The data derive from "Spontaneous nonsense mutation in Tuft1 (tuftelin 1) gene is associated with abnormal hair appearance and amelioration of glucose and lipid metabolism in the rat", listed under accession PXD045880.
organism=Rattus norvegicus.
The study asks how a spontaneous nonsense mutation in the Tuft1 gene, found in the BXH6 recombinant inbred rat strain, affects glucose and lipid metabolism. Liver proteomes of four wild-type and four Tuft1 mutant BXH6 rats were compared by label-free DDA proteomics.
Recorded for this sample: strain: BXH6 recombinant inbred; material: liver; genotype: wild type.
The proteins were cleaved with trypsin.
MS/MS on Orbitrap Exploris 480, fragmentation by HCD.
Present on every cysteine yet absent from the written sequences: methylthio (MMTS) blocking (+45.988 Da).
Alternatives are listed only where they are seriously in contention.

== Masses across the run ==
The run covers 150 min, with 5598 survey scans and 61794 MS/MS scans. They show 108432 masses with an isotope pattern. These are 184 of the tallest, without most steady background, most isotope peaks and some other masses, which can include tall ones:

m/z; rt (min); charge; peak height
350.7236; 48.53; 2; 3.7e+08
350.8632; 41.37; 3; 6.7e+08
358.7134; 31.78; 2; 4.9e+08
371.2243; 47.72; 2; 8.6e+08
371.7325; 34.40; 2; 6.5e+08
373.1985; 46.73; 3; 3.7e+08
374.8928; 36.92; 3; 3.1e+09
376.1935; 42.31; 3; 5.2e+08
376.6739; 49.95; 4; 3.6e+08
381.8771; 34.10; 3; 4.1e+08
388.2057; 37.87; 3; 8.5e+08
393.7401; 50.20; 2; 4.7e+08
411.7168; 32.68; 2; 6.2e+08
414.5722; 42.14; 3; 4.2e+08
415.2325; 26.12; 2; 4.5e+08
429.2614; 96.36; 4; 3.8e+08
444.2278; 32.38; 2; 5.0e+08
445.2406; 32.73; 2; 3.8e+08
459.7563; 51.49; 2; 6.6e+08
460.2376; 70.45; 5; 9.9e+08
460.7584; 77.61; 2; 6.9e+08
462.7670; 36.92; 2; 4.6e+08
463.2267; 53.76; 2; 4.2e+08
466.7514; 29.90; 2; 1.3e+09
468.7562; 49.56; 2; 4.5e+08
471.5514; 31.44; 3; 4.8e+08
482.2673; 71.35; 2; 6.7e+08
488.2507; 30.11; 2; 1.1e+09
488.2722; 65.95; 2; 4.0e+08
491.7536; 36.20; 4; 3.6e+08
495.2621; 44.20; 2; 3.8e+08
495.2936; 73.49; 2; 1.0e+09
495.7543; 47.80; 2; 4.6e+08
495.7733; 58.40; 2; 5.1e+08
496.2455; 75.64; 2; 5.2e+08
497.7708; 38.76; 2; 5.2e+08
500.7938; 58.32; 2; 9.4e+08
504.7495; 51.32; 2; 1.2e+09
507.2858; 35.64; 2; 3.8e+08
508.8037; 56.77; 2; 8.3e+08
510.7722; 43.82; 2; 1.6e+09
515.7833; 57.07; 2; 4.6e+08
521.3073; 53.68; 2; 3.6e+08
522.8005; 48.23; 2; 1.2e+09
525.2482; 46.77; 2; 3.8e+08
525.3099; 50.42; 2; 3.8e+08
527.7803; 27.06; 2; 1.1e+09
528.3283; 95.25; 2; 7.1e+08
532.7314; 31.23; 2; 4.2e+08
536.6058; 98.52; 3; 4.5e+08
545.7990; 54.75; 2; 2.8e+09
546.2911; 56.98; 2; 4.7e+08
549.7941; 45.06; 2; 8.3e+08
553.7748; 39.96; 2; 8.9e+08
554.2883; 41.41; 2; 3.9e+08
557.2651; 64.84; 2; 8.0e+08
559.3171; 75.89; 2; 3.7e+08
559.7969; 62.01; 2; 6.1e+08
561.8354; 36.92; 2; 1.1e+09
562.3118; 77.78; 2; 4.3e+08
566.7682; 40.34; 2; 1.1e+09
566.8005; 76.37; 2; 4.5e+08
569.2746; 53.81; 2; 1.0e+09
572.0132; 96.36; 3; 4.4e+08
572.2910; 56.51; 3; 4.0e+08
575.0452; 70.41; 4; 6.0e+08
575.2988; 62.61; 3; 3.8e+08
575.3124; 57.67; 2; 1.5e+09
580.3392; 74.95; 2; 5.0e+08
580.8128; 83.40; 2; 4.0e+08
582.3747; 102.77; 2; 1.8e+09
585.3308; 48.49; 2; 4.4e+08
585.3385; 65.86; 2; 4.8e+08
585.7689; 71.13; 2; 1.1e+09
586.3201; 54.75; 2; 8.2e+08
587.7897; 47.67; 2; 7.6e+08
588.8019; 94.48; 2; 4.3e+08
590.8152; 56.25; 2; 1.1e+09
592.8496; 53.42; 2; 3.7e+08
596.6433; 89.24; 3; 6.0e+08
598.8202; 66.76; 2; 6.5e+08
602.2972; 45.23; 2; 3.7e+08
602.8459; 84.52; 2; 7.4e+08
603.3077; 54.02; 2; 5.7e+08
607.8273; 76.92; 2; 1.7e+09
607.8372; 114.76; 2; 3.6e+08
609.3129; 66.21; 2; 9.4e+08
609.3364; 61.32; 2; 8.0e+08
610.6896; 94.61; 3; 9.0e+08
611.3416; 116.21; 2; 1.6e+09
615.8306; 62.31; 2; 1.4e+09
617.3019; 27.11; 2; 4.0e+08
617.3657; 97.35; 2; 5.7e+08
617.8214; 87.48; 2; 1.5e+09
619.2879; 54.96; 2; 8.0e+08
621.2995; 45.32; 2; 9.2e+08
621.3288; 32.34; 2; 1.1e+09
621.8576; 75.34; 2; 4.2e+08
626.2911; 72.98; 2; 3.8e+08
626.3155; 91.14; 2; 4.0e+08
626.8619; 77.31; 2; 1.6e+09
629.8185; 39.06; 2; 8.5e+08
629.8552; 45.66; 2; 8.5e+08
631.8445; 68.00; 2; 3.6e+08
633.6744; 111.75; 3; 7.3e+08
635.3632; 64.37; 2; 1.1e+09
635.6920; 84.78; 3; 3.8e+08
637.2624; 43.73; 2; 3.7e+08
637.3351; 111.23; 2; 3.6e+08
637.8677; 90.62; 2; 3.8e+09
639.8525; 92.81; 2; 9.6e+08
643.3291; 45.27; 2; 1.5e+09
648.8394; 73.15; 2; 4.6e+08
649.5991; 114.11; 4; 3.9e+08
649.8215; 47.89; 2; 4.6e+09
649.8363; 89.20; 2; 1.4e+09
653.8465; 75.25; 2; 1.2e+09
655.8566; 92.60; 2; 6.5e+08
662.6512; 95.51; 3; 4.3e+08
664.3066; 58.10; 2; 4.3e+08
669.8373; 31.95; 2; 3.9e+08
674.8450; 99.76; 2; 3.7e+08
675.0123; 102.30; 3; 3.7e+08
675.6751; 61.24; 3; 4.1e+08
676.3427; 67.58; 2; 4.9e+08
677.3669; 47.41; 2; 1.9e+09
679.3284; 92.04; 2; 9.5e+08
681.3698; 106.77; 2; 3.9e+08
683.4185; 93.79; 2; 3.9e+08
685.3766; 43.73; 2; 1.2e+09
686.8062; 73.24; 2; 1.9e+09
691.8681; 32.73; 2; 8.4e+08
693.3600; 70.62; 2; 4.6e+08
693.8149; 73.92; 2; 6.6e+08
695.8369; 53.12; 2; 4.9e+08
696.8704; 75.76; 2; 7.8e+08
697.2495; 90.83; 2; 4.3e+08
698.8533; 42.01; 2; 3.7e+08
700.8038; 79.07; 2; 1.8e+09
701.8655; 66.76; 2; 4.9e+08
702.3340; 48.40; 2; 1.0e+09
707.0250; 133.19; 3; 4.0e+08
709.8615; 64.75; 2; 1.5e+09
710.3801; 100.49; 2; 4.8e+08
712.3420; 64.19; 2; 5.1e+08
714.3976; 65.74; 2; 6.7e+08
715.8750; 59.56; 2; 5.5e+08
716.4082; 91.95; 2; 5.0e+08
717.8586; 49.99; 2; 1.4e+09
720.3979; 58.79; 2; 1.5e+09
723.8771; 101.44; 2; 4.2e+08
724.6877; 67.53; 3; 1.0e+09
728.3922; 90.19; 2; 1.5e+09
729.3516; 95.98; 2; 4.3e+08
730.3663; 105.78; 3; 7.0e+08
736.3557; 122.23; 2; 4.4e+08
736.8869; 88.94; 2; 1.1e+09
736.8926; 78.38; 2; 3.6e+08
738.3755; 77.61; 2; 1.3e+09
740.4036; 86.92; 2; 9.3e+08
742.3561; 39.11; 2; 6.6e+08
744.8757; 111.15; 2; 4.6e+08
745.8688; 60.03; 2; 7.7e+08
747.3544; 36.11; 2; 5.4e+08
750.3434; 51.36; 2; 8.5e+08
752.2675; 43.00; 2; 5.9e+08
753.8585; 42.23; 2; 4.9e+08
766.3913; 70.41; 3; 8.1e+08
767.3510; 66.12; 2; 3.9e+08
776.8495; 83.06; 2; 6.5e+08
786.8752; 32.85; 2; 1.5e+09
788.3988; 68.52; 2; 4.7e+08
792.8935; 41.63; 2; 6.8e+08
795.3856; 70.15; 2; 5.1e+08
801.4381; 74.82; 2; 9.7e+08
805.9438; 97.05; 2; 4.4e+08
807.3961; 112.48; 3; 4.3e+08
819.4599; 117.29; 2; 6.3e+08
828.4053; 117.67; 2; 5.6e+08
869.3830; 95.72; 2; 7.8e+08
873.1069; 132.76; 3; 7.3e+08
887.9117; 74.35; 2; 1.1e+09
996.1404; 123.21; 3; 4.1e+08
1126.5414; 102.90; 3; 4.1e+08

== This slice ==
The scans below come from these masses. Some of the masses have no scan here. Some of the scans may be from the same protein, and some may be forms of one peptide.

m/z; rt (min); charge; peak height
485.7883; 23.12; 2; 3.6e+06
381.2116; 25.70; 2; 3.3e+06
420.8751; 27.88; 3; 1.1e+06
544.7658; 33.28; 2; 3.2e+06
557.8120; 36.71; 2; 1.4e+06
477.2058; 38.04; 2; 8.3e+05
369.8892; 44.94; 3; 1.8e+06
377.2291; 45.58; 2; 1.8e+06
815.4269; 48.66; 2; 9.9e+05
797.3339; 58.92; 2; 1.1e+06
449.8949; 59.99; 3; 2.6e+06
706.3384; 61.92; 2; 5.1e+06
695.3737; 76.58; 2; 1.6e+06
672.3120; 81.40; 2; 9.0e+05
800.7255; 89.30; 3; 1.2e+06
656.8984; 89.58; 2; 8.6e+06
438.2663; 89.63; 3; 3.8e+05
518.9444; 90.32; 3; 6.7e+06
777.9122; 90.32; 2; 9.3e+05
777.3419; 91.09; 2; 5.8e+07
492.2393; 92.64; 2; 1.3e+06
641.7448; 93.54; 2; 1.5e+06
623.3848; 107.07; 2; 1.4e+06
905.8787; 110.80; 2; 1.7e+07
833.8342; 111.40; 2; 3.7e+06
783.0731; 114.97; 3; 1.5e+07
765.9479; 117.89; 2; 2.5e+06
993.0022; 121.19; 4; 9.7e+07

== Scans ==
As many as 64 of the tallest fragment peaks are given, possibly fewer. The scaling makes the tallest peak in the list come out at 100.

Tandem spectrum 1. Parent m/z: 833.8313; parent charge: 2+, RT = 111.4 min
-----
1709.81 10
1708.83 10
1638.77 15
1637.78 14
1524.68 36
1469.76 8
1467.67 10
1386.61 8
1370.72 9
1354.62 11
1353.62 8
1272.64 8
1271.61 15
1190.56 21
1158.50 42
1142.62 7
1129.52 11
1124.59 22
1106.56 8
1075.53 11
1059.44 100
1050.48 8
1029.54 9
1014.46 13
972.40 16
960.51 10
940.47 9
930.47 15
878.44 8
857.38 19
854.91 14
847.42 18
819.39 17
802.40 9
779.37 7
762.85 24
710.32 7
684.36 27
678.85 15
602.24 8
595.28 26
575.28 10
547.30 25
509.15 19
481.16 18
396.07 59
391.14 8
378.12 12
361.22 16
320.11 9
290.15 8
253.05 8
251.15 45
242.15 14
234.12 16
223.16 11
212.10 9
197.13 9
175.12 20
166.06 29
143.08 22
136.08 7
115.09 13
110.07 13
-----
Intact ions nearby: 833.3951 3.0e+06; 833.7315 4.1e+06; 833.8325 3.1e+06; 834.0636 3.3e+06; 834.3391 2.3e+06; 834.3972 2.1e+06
Interpreted peaks: 175.12 [y1+] | 253.05 [a2+] | 378.12 [CDL internal] | 396.07 [b3+] | 481.16 [a4+] | 509.15 [b4+] | 595.28 [y5+] | 857.38 [y7+] | 972.40 [y8+] | 1059.44 [y9+] | 1158.50 [y10+] | 1386.61 [y12+]
Candidate: MCDLVSDFDGFSER [99%]
Apparently also in the isolation window: AAVGTACGLALGNYDDLYHWSVR/3 at m/z 833.39, with 143.08 [b2+] | 242.15 [b3+] | 361.22 [y3+] | 547.30 [y4+] | 684.36 [y5+] | 847.42 [y6+] | 960.51 [y7+] | 1075.53 [y8+] | 1190.56 [y9+] | 1353.62 [y10+] | 1467.67 [y11+] | 1524.68 [y12+] | 1637.78 [y13+]

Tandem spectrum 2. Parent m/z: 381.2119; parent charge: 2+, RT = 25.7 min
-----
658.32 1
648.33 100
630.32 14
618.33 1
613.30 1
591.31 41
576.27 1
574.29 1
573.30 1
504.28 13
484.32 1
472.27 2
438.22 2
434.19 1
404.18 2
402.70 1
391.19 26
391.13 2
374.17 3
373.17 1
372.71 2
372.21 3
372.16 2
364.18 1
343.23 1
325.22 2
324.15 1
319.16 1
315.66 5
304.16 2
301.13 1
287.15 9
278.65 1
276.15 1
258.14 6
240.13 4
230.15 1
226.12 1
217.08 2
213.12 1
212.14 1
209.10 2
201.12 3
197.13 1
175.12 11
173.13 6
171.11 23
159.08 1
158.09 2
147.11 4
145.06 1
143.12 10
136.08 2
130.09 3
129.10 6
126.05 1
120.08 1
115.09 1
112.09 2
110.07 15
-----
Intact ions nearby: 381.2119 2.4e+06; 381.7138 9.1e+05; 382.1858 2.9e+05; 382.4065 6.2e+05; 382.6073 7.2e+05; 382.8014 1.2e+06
Interpreted peaks: 112.09 [R-NH3 immonium] | 143.12 [a2+] | 145.06 [GS internal] | 158.09 [y1-NH3+] | 171.11 [b2+] | 173.13 [SL-CO internal] | 175.12 [y1+] | 201.12 [SL internal] | 217.08 [SE internal] | 230.15 [a3+] | 240.13 [b3-H2O+] | 258.14 [b3+] | 287.15 [y5-H2O++] | 304.16 [y2+] | 315.66 [y6-H2O++] | 374.17 [y3-NH3+] | 391.19 [y3+] | 504.28 [y4+] | 573.30 [y5-H2O+] | 591.31 [y5+] | 630.32 [y6-H2O+] | 648.33 [y6+]
Candidate: LGSLSER [95%]

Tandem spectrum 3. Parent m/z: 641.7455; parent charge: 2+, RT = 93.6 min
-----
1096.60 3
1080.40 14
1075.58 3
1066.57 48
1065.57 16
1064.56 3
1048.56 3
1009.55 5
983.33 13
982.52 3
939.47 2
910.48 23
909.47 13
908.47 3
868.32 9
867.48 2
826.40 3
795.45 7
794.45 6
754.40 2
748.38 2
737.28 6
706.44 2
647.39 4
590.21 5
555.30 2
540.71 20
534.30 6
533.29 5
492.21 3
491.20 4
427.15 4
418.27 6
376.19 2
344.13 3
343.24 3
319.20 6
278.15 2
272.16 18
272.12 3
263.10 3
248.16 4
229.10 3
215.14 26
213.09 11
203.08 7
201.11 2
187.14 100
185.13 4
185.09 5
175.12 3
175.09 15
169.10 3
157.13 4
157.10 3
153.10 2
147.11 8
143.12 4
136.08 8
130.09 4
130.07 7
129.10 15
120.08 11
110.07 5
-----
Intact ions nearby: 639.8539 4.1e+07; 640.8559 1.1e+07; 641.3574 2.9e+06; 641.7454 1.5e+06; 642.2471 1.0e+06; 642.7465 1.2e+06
Interpreted peaks: 120.08 [F immonium] | 129.10 [y1-H2O+] | 130.09 [y1-NH3+] | 136.08 [Y immonium] | 147.11 [y1+] | 175.09 [a2+] | 203.08 [b2+] | 278.15 [y2+] | 344.13 [PDM internal] | 427.15 [y3+] | 540.71 [y8++] | 590.21 [y4+] | 737.28 [y5+] | 868.32 [y6+] | 1080.40 [y8+]
Candidate: MAPDMFYCMK [99%]

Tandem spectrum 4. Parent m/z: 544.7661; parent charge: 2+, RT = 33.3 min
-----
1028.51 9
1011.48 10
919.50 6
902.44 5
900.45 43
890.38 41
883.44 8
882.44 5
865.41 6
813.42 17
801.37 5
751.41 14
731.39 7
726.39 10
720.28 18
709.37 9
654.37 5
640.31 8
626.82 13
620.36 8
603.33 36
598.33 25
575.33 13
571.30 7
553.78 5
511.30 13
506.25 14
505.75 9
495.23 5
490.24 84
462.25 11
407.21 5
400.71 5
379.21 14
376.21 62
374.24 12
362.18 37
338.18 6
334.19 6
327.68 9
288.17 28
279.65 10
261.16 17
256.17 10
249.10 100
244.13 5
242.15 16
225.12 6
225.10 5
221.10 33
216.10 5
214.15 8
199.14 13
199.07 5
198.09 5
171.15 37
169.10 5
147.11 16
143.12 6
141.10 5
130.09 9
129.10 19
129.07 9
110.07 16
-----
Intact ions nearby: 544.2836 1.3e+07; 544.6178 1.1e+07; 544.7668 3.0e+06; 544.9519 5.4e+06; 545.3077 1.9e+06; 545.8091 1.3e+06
Interpreted peaks: 110.07 [H immonium] | 129.10 [y1-H2O+] | 130.09 [y1-NH3+] | 147.11 [y1+] | 171.15 [a2+] | 199.14 [b2+] | 256.17 [b3+] | 495.23 [y9++] | 720.28 [y6+] | 890.38 [y8+]
Candidate: VVGICGTHEK [99%]

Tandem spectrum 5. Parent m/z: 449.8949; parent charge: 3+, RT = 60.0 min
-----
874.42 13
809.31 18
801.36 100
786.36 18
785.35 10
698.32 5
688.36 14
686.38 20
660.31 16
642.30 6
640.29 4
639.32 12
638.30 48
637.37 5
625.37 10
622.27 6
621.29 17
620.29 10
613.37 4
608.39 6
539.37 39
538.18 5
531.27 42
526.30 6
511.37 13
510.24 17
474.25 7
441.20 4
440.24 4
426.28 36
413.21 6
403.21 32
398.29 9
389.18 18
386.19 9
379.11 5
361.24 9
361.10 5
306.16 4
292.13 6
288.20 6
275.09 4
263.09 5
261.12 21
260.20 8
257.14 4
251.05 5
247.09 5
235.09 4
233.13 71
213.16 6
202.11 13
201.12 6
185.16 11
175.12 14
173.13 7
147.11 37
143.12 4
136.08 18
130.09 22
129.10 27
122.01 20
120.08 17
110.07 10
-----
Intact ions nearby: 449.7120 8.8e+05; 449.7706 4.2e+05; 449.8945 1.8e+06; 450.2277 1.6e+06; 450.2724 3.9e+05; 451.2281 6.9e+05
Interpreted peaks: 120.08 [b2-NH3++] | 175.12 [y1+] | 202.11 [y3++] | 306.16 [y2+] | 386.19 [y3-NH3+] | 398.29 [a4+] | 403.21 [y3+] | 426.28 [b4+] | 474.25 [y4+] | 511.37 [a5+] | 531.27 [y5+] | 539.37 [b5+] | 642.30 [y6-H2O+] | 660.31 [y6+] | 688.36 [b6+] | 809.31 [y7+] | 874.42 [b8+]
Candidate: RVGLICEGAPMR [99%]

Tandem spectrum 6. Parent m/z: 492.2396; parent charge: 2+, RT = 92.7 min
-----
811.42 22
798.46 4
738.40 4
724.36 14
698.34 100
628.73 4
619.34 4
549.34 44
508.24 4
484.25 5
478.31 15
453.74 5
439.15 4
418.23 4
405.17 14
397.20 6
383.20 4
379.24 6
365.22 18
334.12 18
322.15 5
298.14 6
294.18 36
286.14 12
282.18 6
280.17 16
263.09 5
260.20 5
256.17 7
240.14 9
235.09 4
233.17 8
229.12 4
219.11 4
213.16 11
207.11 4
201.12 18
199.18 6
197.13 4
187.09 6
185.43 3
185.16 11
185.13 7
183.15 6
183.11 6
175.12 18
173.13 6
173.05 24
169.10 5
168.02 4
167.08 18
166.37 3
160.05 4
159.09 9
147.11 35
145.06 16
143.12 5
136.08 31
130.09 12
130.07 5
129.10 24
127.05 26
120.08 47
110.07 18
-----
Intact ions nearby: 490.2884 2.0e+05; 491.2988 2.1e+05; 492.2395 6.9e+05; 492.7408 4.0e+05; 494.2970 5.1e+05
Interpreted peaks: 120.08 [F immonium] | 129.10 [y1-H2O+] | 130.09 [y1-NH3+] | 145.06 [a2+] | 147.11 [y1+] | 173.05 [b2+] | 185.13 [AL internal] | 201.12 [DL-CO internal] | 219.11 [AF internal] | 229.12 [DL internal] | 235.09 [LC-CO internal] | 256.17 [ALA internal] | 263.09 [LC internal] | 286.14 [b3+] | 294.18 [y2+] | 334.12 [LCA internal] | 365.22 [y3+] | 405.17 [CALA internal] | 478.31 [y4+] | 549.34 [y5+] | 698.34 [y6+] | 811.42 [y7+]
Candidate: GDLCALAFK [99%]

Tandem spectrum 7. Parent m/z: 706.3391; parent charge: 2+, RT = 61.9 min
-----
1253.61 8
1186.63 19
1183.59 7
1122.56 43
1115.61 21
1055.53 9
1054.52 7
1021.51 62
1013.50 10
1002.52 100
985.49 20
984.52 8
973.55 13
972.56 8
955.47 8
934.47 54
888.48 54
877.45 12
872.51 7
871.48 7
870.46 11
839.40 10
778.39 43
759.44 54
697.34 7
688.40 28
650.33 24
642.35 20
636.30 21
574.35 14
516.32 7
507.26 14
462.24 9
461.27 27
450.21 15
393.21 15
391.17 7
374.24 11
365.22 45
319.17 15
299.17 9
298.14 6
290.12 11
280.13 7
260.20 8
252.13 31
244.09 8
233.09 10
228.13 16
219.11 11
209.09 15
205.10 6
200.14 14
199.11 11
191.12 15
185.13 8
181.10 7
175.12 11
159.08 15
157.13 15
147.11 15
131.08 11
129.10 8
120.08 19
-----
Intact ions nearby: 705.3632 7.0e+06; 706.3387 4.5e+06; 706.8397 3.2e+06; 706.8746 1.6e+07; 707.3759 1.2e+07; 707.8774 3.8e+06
Interpreted peaks: 131.08 [a2+] | 159.08 [b2+] | 175.12 [y1+] | 290.12 [b3+] | 319.17 [y3+] | 391.17 [b4+] | 450.21 [y4+] | 650.33 [y6+] | 778.39 [y7+] | 877.45 [y8+] | 934.47 [y9+] | 1021.51 [y10+] | 1122.56 [y11+]
Candidate: SAMTSGVQSIMGSR [99%]
Apparently also in the isolation window: EPALNEANLSNLK/2 at m/z 706.87, with 147.11 [y1+] | 260.20 [y2+] | 298.14 [b3+] | 374.24 [y3+] | 461.27 [y4+] | 574.35 [y5+] | 688.40 [y6+] | 759.44 [y7+] | 888.48 [y8+] | 1002.52 [y9+]

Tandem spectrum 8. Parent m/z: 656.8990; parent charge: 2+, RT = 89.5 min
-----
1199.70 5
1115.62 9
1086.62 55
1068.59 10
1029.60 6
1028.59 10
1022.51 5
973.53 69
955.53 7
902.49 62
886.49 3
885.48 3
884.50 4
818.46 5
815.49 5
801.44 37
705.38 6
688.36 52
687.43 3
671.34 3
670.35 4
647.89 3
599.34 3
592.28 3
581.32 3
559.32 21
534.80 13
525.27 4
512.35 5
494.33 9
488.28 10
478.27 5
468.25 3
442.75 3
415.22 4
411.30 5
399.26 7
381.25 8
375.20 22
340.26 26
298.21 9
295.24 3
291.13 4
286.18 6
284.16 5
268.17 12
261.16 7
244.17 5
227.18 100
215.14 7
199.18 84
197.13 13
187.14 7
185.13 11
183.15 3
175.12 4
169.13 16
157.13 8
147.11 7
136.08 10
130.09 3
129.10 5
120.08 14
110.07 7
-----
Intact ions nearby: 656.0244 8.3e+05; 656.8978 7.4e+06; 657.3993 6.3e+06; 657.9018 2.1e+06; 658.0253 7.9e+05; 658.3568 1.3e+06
Interpreted peaks: 129.10 [y1-H2O+] | 130.09 [y1-NH3+] | 147.11 [y1+] | 157.13 [LA-CO internal] | 185.13 [LA internal] | 187.14 [TI-CO internal] | 197.13 [TI-H2O internal] | 199.18 [a2+] | 215.14 [TI internal] | 227.18 [b2+] | 261.16 [y3+] | 268.17 [LAT-H2O internal] | 286.18 [LAT internal] | 298.21 [LLA internal] | 340.26 [b3+] | 375.20 [y4+] | 399.26 [LLAT internal] | 411.30 [b4+] | 415.22 [ATIE internal] | 442.75 [y9-H2O++] | 478.27 [y10-H2O++] | 488.28 [y5+] | 494.33 [b5-H2O+] | 512.35 [b5+] | 534.80 [y11-H2O++] | 559.32 [y6+] | 647.89 [parent-H2O++] | 670.35 [y7-H2O+] | 671.34 [y7-NH3+] | 688.36 [y7+] | 801.44 [y8+] | 902.49 [y9+] | 973.53 [y10+] | 1086.62 [y11+] | 1199.70 [y12+]
Candidate: LLLATIEAINGGK [99%]

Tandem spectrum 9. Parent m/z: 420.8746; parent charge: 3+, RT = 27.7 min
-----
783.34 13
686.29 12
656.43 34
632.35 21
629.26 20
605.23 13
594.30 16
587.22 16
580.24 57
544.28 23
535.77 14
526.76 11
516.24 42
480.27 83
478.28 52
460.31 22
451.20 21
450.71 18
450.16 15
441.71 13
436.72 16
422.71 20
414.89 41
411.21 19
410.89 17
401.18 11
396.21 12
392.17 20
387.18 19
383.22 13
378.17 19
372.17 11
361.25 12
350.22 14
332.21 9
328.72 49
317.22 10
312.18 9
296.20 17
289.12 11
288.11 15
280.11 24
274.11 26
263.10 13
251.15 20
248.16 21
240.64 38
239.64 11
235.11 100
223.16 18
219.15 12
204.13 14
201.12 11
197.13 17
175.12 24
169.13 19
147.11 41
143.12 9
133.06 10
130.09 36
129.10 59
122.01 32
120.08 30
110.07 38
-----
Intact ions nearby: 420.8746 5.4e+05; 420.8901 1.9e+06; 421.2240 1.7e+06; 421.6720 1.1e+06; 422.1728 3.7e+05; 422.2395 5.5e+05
Interpreted peaks: 110.07 [H immonium] | 175.12 [y1+] | 223.16 [a2+] | 239.64 [b4++] | 240.64 [y4++] | 251.15 [b2+] | 312.18 [y2+] | 332.21 [b3-H2O+] | 350.22 [b3+] | 383.22 [y3+] | 392.17 [y7++] | 478.28 [b4+] | 480.27 [y4+] | 629.26 [y5+] | 632.35 [b6+] | 686.29 [y6+] | 783.34 [y7+]
Candidate: HIVQPGCPAHR [99%]

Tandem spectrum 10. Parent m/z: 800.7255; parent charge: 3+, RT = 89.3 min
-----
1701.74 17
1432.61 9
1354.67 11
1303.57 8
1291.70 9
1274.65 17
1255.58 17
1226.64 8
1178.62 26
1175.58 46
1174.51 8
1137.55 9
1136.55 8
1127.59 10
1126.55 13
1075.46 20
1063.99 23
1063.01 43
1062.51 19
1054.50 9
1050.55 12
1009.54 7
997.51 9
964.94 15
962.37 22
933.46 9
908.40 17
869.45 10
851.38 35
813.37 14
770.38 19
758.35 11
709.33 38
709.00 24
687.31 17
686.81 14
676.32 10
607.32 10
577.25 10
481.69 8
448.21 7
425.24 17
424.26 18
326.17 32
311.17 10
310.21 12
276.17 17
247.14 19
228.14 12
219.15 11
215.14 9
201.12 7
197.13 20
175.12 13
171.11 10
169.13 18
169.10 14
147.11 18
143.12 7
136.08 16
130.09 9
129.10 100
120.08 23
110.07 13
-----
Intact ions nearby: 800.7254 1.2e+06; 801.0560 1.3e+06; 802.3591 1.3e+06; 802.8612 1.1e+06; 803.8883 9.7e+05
Interpreted peaks: 110.07 [H immonium] | 120.08 [F immonium] | 129.10 [y1-H2O+] | 130.09 [y1-NH3+] | 147.11 [y1+] | 228.14 [b4-NH3++] | 276.17 [b2+] | 310.21 [PVL internal] | 424.26 [PVLN internal] | 448.21 [y4+] | 481.69 [y8++] | 577.25 [y5+] | 676.32 [y6+] | 709.00 [y19+++] | 709.33 [y19+++ iso1] | 813.37 [y7+] | 851.38 [y15++] | 908.40 [y16++] | 962.37 [y8+] | 964.94 [y17++] | 1054.50 [y19-NH3++] | 1063.01 [y19++] | 1075.46 [y9+] | 1136.55 [y20++] | 1174.51 [y10+] | 1226.64 [b11+] | 1303.57 [y11+] | 1432.61 [y12+] | 1701.74 [y15+]
Candidate: KFPVLNPATEEVICHVEEGDK [60%]; KFPVINPATEEVICHVEEGDK [35%]
Leucine and isoleucine cannot be told apart here.

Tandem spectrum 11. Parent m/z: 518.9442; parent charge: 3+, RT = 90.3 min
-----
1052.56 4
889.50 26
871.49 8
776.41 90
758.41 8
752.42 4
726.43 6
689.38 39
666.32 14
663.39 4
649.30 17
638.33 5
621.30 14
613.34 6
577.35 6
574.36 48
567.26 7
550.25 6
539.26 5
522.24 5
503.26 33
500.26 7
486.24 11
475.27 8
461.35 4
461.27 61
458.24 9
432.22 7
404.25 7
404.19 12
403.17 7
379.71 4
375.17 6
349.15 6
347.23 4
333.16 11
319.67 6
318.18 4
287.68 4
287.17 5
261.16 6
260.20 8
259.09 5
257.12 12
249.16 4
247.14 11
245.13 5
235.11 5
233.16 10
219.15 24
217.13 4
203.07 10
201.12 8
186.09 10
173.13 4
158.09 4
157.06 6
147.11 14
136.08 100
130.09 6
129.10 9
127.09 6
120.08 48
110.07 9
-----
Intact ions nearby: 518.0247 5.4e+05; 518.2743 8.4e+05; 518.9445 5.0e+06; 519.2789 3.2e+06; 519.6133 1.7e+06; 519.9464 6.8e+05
Interpreted peaks: 120.08 [F immonium] | 129.10 [y1-H2O+] | 130.09 [y1-NH3+] | 136.08 [Y immonium] | 147.11 [y1+] | 158.09 [AN-CO internal] | 173.13 [LS-CO internal] | 186.09 [AN internal] | 201.12 [LS internal] | 203.07 [SD internal] | 219.15 [a2+] | 235.11 [AY internal] | 247.14 [b2+] | 257.12 [ANA internal] | 260.20 [y2+] | 287.68 [y6++] | 318.18 [b3+] | 333.16 [FAN internal] | 347.23 [y3+] | 349.15 [NAY internal] | 379.71 [y8-H2O++] | 404.19 [FANA internal] | 404.25 [y4+] | 432.22 [b4+] | 461.27 [y5+] | 475.27 [a5+] | 486.24 [b5-NH3+] | 503.26 [b5+] | 574.36 [y6+] | 638.33 [a6+] | 649.30 [b6-NH3+] | 666.32 [b6+] | 689.38 [y7+] | 758.41 [y8-H2O+] | 776.41 [y8+] | 871.49 [y9-H2O+] | 889.50 [y9+] | 1052.56 [y10+]
Candidate: VFANAYLSDLGGSIK [99%]

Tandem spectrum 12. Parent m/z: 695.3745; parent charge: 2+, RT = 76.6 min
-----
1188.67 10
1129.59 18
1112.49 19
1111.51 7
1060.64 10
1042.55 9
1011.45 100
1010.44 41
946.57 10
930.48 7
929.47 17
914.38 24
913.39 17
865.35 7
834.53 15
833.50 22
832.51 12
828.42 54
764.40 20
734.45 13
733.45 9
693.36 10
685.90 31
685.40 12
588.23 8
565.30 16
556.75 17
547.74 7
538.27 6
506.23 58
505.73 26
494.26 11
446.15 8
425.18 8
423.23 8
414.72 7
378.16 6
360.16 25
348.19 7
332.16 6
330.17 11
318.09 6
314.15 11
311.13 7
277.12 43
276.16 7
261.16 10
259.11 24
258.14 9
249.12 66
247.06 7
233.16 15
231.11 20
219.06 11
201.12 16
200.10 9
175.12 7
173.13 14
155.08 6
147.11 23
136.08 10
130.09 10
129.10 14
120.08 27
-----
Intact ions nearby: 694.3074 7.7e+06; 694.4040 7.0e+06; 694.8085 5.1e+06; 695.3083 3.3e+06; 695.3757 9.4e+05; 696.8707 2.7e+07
Interpreted peaks: 120.08 [F immonium] | 175.12 [y1+] | 233.16 [a2+] | 261.16 [b2+] | 348.19 [b3+] | 414.72 [y7++] | 565.30 [y10++] | 828.42 [y7+] | 929.47 [y8+] | 1042.55 [y9+] | 1129.59 [y10+]
Candidate: LFSLTPAEVEQR [90%]

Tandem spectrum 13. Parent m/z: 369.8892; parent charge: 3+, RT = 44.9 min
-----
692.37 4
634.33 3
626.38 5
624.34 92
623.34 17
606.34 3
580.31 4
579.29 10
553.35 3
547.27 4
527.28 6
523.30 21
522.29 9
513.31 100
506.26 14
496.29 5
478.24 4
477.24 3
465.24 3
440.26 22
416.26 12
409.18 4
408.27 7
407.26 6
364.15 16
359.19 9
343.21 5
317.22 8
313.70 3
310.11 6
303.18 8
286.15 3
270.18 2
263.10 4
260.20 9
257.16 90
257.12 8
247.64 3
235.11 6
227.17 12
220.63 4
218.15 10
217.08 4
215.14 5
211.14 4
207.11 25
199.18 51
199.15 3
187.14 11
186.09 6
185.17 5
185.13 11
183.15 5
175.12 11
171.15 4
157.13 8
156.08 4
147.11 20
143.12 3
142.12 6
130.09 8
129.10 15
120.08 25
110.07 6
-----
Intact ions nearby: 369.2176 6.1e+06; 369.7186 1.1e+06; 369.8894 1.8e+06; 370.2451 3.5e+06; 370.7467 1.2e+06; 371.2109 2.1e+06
Interpreted peaks: 110.07 [H immonium] | 129.10 [y1-H2O+] | 130.09 [y1-NH3+] | 147.11 [y1+] | 218.15 [y2+] | 310.11 [b3+] | 317.22 [y3+] | 409.18 [b4+] | 579.29 [b6+] | 692.37 [b7+]
Candidate: GDHVIGIVVAK [90%]

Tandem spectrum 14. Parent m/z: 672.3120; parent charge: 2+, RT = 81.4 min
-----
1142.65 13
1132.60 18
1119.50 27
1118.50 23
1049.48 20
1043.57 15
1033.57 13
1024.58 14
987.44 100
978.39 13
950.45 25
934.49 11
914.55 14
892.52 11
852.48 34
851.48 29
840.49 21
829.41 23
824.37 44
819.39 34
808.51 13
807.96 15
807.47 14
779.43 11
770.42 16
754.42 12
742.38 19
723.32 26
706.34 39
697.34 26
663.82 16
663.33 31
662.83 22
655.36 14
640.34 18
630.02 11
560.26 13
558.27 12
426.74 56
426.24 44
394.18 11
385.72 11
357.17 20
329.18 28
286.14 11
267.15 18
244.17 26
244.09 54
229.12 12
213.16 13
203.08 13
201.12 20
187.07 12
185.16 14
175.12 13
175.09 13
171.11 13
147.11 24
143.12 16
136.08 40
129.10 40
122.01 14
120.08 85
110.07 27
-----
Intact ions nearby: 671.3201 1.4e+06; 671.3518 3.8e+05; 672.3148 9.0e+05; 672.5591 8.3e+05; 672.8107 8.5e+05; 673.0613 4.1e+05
Interpreted peaks: 136.08 [Y immonium] | 175.12 [y1+] | 187.07 [b2+] | 244.09 [b3+] | 329.18 [a4+] | 357.17 [b4+] | 723.32 [y6+] | 824.37 [y7+] | 987.44 [y8+]
Candidate: DAGIYTCIATNR [99%]

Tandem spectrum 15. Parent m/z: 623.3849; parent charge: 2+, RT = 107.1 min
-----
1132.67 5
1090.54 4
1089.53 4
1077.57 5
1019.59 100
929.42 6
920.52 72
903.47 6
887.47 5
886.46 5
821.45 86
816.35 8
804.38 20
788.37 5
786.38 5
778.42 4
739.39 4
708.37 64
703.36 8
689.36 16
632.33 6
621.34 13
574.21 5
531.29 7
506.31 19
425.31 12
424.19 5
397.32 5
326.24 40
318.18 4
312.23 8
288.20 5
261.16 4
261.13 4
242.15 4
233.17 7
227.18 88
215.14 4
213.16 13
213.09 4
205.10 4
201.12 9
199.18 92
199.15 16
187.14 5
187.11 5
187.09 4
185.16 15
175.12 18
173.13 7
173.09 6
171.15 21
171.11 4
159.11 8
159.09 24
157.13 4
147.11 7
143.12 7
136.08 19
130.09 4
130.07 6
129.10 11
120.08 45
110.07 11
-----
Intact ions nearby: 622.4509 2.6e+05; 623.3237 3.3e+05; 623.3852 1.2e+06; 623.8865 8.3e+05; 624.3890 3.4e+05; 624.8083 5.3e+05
Interpreted peaks: 120.08 [F immonium] | 171.15 [VV-CO internal] | 173.13 [LS-CO internal] | 175.12 [y1+] | 185.16 [IV-CO internal] | 199.15 [VV internal] | 199.18 [a2+] | 201.12 [LS internal] | 213.16 [IV internal] | 227.18 [b2+] | 233.17 [FL-CO internal] | 261.16 [FL internal] | 288.20 [y2+] | 312.23 [IVV internal] | 326.24 [b3+] | 397.32 [a4+] | 425.31 [b4+] | 506.31 [y4+] | 621.34 [y5+] | 708.37 [y6+] | 821.45 [y7+] | 920.52 [y8+] | 1019.59 [y9+] | 1132.67 [y10+]
Candidate: LIVVLSDAFLR [99%]

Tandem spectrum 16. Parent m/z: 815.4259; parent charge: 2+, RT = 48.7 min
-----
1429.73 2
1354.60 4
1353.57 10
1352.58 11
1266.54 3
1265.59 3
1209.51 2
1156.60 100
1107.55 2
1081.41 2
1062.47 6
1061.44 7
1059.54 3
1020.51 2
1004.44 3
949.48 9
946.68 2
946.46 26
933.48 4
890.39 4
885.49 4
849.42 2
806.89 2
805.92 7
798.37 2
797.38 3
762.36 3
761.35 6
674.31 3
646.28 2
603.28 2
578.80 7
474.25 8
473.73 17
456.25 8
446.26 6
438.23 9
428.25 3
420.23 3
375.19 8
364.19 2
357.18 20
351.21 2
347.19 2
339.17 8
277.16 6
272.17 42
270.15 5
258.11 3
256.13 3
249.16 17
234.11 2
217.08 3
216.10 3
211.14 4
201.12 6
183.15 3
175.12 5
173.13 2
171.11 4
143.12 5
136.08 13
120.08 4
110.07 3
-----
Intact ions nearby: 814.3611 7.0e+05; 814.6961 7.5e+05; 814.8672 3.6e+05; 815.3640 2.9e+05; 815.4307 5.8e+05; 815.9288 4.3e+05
Interpreted peaks: 173.13 [a2+] | 175.12 [y1+] | 183.15 [PL-CO internal] | 201.12 [b2+] | 211.14 [PL internal] | 216.10 [GGT internal] | 270.15 [b3-H2O+] | 347.19 [a4+] | 357.18 [b4-H2O+] | 375.19 [b4+] | 456.25 [b5-H2O+] | 473.73 [y10++] | 578.80 [y12++] | 762.36 [y8+] | 849.42 [y9+] | 946.46 [y10+] | 1059.54 [y11+] | 1156.60 [y12+] | 1429.73 [y15+]
Candidate: VTSSVPLPSGGTSTPSR [99%]

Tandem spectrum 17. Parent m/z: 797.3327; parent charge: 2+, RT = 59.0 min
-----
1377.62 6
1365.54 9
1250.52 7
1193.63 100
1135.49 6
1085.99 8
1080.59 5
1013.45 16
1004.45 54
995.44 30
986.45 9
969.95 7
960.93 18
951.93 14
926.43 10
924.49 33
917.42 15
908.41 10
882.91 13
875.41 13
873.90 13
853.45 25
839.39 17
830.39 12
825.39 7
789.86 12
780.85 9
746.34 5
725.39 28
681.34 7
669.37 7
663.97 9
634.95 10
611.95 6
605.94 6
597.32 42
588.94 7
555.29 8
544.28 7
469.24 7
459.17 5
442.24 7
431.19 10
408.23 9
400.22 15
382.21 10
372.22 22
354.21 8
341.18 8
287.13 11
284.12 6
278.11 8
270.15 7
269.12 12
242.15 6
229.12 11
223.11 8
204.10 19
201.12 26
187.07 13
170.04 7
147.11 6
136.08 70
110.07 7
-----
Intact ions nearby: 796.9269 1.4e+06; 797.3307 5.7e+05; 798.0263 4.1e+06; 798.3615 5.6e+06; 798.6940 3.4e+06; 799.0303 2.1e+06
Interpreted peaks: 147.11 [y1+] | 201.12 [a2+] | 229.12 [b2+] | 459.17 [b4+] | 875.41 [y7+] | 986.45 [y8-H2O+] | 1004.45 [y8+] | 1135.49 [y9+] | 1250.52 [y10+] | 1365.54 [y11+]
Candidate: DLDDMEDENEQLK [99%]

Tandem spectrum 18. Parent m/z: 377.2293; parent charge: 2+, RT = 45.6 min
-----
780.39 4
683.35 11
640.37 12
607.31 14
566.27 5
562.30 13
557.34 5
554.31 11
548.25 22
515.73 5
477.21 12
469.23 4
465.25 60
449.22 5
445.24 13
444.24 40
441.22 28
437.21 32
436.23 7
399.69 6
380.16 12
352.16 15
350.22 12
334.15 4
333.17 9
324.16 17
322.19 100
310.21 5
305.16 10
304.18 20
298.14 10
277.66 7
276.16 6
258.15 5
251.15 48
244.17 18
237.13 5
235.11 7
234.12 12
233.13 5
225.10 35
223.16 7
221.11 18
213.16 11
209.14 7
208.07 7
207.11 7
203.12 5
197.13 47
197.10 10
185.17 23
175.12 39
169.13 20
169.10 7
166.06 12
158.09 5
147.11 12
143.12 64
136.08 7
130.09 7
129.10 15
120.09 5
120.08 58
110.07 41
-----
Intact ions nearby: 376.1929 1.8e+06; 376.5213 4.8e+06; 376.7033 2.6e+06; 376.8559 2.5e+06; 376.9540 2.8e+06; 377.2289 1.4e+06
Interpreted peaks: 129.10 [y1-H2O+] | 130.09 [y1-NH3+] | 147.11 [y1+] | 185.17 [a2+] | 213.16 [b2+] | 244.17 [y2+] | 310.21 [b3+] | 444.24 [y4+] | 640.37 [y6+]
Candidate: LVPAEPK [90%]

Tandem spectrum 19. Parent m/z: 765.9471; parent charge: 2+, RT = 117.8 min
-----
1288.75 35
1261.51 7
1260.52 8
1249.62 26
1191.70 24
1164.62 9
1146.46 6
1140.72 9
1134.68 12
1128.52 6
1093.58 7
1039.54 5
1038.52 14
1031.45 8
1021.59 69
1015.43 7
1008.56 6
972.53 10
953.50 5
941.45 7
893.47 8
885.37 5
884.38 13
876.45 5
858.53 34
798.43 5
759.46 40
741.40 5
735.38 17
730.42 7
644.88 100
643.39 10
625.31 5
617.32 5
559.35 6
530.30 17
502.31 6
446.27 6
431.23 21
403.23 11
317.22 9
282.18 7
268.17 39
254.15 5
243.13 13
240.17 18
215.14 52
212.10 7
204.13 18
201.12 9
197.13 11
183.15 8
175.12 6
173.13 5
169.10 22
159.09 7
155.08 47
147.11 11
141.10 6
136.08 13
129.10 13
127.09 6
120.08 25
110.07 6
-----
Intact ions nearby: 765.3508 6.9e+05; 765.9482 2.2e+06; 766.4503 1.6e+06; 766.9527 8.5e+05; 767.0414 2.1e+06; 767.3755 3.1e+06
Interpreted peaks: 127.09 [PG-CO internal] | 129.10 [y1-H2O+] | 136.08 [Y immonium] | 147.11 [y1+] | 155.08 [PG internal] | 173.13 [LS-CO internal] | 201.12 [LS internal] | 204.13 [y2+] | 215.14 [a2+] | 243.13 [b2+] | 268.17 [IPG internal] | 317.22 [y3+] | 431.23 [PGIY internal] | 446.27 [y4+] | 530.30 [PGIYV internal] | 559.35 [y5+] | 643.39 [PGIYVL internal] | 644.88 [y12++] | 759.46 [y7+] | 858.53 [y8+] | 972.53 [b9+] | 1021.59 [y9+] | 1134.68 [y10+] | 1191.70 [y11+] | 1288.75 [y12+]
Candidate: EIPGIYVLSLEIGK [99%]
Apparently also in the isolation window: VGINDFCPMGFGVK/2 at m/z 765.35, with 735.38 [y7+] | 884.38 [y8+] | 1031.45 [y9+] | 1260.52 [y11+]

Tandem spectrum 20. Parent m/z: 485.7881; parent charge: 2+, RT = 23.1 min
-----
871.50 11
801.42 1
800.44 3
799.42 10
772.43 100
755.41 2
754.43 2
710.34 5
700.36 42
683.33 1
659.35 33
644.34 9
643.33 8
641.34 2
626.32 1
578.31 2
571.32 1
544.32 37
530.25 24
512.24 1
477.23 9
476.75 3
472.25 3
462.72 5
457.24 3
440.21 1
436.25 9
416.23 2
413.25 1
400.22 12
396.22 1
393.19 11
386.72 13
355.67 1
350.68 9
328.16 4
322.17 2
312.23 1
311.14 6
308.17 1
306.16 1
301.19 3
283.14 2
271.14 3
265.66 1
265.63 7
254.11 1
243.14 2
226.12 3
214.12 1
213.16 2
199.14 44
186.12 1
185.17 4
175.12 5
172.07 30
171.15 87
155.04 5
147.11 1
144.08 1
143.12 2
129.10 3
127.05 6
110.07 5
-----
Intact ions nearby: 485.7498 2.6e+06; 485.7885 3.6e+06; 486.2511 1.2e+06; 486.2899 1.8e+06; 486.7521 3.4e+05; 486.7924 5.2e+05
Interpreted peaks: 129.10 [y1-H2O+] | 147.11 [y1+] | 171.15 [a2+] | 185.17 [VL-CO internal] | 186.12 [y2-H2O+] | 199.14 [b2+] | 213.16 [VL internal] | 301.19 [y3+] | 312.23 [b3+] | 386.72 [y7++] | 436.25 [y8++] | 472.25 [LDSR internal] | 544.32 [y5+] | 641.34 [y6-H2O+] | 659.35 [y6+] | 772.43 [y7+] | 871.50 [y8+]
Candidate: VVLDSRPGK [99%]

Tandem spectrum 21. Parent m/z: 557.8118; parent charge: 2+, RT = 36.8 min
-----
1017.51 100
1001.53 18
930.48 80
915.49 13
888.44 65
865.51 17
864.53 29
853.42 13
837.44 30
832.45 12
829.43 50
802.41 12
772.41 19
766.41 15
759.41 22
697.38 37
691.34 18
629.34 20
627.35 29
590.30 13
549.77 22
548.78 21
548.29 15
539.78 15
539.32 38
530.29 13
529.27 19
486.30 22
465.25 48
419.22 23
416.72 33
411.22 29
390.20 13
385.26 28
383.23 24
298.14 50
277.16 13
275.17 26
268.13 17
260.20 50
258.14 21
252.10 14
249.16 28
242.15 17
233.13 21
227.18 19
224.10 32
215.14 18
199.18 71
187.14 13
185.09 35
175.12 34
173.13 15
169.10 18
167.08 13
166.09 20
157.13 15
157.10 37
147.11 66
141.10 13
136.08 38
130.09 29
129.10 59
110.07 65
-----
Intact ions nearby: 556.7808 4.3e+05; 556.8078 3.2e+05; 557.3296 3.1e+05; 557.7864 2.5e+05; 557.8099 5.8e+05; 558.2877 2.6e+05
Interpreted peaks: 129.10 [y1-H2O+] | 130.09 [y1-NH3+] | 147.11 [y1+] | 199.18 [a2+] | 227.18 [b2+] | 258.14 [y2-NH3+] | 275.17 [y2+] | 627.35 [y5-H2O+] | 759.41 [y6+] | 888.44 [y7+] | 1001.53 [y8+]
Candidate: LLENEQLQK [99%]

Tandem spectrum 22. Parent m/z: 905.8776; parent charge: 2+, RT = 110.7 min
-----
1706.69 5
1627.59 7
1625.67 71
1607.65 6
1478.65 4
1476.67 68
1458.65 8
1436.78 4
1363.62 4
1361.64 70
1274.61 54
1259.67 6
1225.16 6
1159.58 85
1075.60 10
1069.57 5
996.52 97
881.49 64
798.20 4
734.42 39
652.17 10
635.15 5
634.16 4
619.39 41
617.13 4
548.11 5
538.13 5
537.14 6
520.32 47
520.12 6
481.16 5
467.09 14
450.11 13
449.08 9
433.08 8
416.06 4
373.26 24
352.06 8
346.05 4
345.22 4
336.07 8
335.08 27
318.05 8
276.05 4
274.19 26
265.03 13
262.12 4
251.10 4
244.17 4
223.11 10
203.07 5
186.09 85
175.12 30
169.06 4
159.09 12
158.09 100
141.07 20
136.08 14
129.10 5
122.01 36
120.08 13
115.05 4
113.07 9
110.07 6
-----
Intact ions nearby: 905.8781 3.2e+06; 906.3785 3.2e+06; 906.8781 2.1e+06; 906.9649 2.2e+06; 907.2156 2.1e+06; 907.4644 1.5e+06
Interpreted peaks: 120.08 [F immonium] | 136.08 [Y immonium] | 158.09 [a2+] | 169.06 [b2-NH3+] | 175.12 [y1+] | 186.09 [b2+] | 203.07 [DS internal] | 265.03 [CD internal] | 274.19 [y2+] | 318.05 [b3-NH3+] | 335.08 [b3+] | 336.07 [ACD internal] | 352.06 [CDS internal] | 373.26 [y3+] | 433.08 [b4-NH3+] | 450.11 [b4+] | 467.09 [CDSD internal] | 481.16 [DSDY internal] | 520.12 [b5-NH3+] | 520.32 [y4+] | 537.14 [b5+] | 619.39 [y5+] | 634.16 [b6-H2O+] | 635.15 [b6-NH3+] | 652.17 [b6+] | 734.42 [y6+] | 881.49 [y7+] | 996.52 [y8+] | 1159.58 [y9+] | 1274.61 [y10+] | 1361.64 [y11+] | 1458.65 [y12-H2O+] | 1476.67 [y12+] | 1607.65 [y13-H2O+] | 1625.67 [y13+]
Candidate: NACDSDYDFDVFVVR [99%]

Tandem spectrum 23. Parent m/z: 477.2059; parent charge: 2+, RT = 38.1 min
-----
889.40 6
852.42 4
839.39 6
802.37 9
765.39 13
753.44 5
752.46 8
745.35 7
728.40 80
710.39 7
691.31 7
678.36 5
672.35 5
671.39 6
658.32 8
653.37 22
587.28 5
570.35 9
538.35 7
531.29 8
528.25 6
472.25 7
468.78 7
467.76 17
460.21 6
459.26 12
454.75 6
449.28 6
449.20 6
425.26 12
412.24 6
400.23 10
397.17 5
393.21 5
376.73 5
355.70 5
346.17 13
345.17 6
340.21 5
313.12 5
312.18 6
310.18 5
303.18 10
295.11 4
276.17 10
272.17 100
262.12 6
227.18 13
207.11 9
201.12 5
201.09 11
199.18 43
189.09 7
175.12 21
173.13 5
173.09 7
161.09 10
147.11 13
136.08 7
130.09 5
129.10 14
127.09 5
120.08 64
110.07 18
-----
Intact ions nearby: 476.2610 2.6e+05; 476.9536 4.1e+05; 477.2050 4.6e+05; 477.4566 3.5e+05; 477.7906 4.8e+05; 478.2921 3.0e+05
Interpreted peaks: 129.10 [y1-H2O+] | 130.09 [y1-NH3+] | 136.08 [Y immonium] | 147.11 [y1+] | 295.11 [b3-H2O+] | 310.18 [y2+] | 313.12 [b3+]
Candidate: [-17.0265]-QSNAMEYK [90%]
Apparently also in the isolation window: TSSFLDQR/2 at m/z 477.24, with 175.12 [y1+] | 189.09 [b2+] | 303.18 [y2+] | 531.29 [y4+] | 678.36 [y5+] | 765.39 [y6+] | 852.42 [y7+]

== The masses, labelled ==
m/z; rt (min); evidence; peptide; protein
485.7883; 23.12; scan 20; VVLDSRPGK; Ptgr2
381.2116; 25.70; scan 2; LGSLSER; Plin3
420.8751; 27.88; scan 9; HIVQPGCPAHR; Dcakd
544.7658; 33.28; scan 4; VVGICGTHEK; Ptgr2
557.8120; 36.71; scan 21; LLENEQLQK; Gcc2
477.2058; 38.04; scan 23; [-17.0265]-QSNAMEYK; Canx
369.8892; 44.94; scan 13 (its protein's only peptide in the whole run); GDHVIGIVVAK; Exosc3 (rests on one peptide)
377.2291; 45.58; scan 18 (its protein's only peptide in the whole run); LVPAEPK; Adamts1 (rests on one peptide)
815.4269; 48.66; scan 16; VTSSVPLPSGGTSTPSR; Snx17
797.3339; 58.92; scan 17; DLDDMEDENEQLK; Pawr
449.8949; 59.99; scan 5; RVGLICEGAPMR; Amt
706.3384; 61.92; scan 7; SAMTSGVQSIMGSR; Plin3
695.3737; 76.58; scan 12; LFSLTPAEVEQR; Snx17
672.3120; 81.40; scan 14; DAGIYTCIATNR; Palld
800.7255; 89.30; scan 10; KFPVLNPATEEVICHVEEGDK (I or L uncertain); Aldh1a1 (or a close relative)
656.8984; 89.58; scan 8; LLLATIEAINGGK; Aldh1a1
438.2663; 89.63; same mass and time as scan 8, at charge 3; LLLATIEAINGGK; Aldh1a1
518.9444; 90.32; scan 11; VFANAYLSDLGGSIK; Aldh1a1
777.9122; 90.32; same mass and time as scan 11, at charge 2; VFANAYLSDLGGSIK; Aldh1a1
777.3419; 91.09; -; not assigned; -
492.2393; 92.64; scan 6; GDLCALAFK; Gfm2
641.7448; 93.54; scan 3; MAPDMFYCMK; Gpt2
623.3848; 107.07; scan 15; LIVVLSDAFLR; Sigirr
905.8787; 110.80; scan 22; NACDSDYDFDVFVVR; Ndufv1
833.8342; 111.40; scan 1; MCDLVSDFDGFSER; Adss2
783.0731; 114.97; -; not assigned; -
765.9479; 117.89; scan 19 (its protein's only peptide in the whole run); EIPGIYVLSLEIGK; Ppt1 (rests on one peptide)
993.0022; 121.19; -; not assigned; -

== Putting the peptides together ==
- Scans 2 and 7: 2 peptides of Perilipin (Plin3, A0A8I6A147). These scans cover residues 177-190 and 249-255 of its 443 residues.
- Scans 4 and 20: 2 peptides of Prostaglandin reductase 2 (Ptgr2, Q5BK81). These scans cover residues 6-14 and 183-192 of its 351 residues.
- Scans 8, 10 and 11: 3 peptides of Aldehyde dehydrogenase 1A1 (Aldh1a1, P51647). These scans cover residues 37-57 and 101-128 of its 501 residues. 1 of the peptides could also come from a close relative.
- Scans 12 and 16: 2 peptides of Sorting nexin-17 (Snx17, Q6AYS6). These scans cover residues 64-75 and 323-339 of its 470 residues.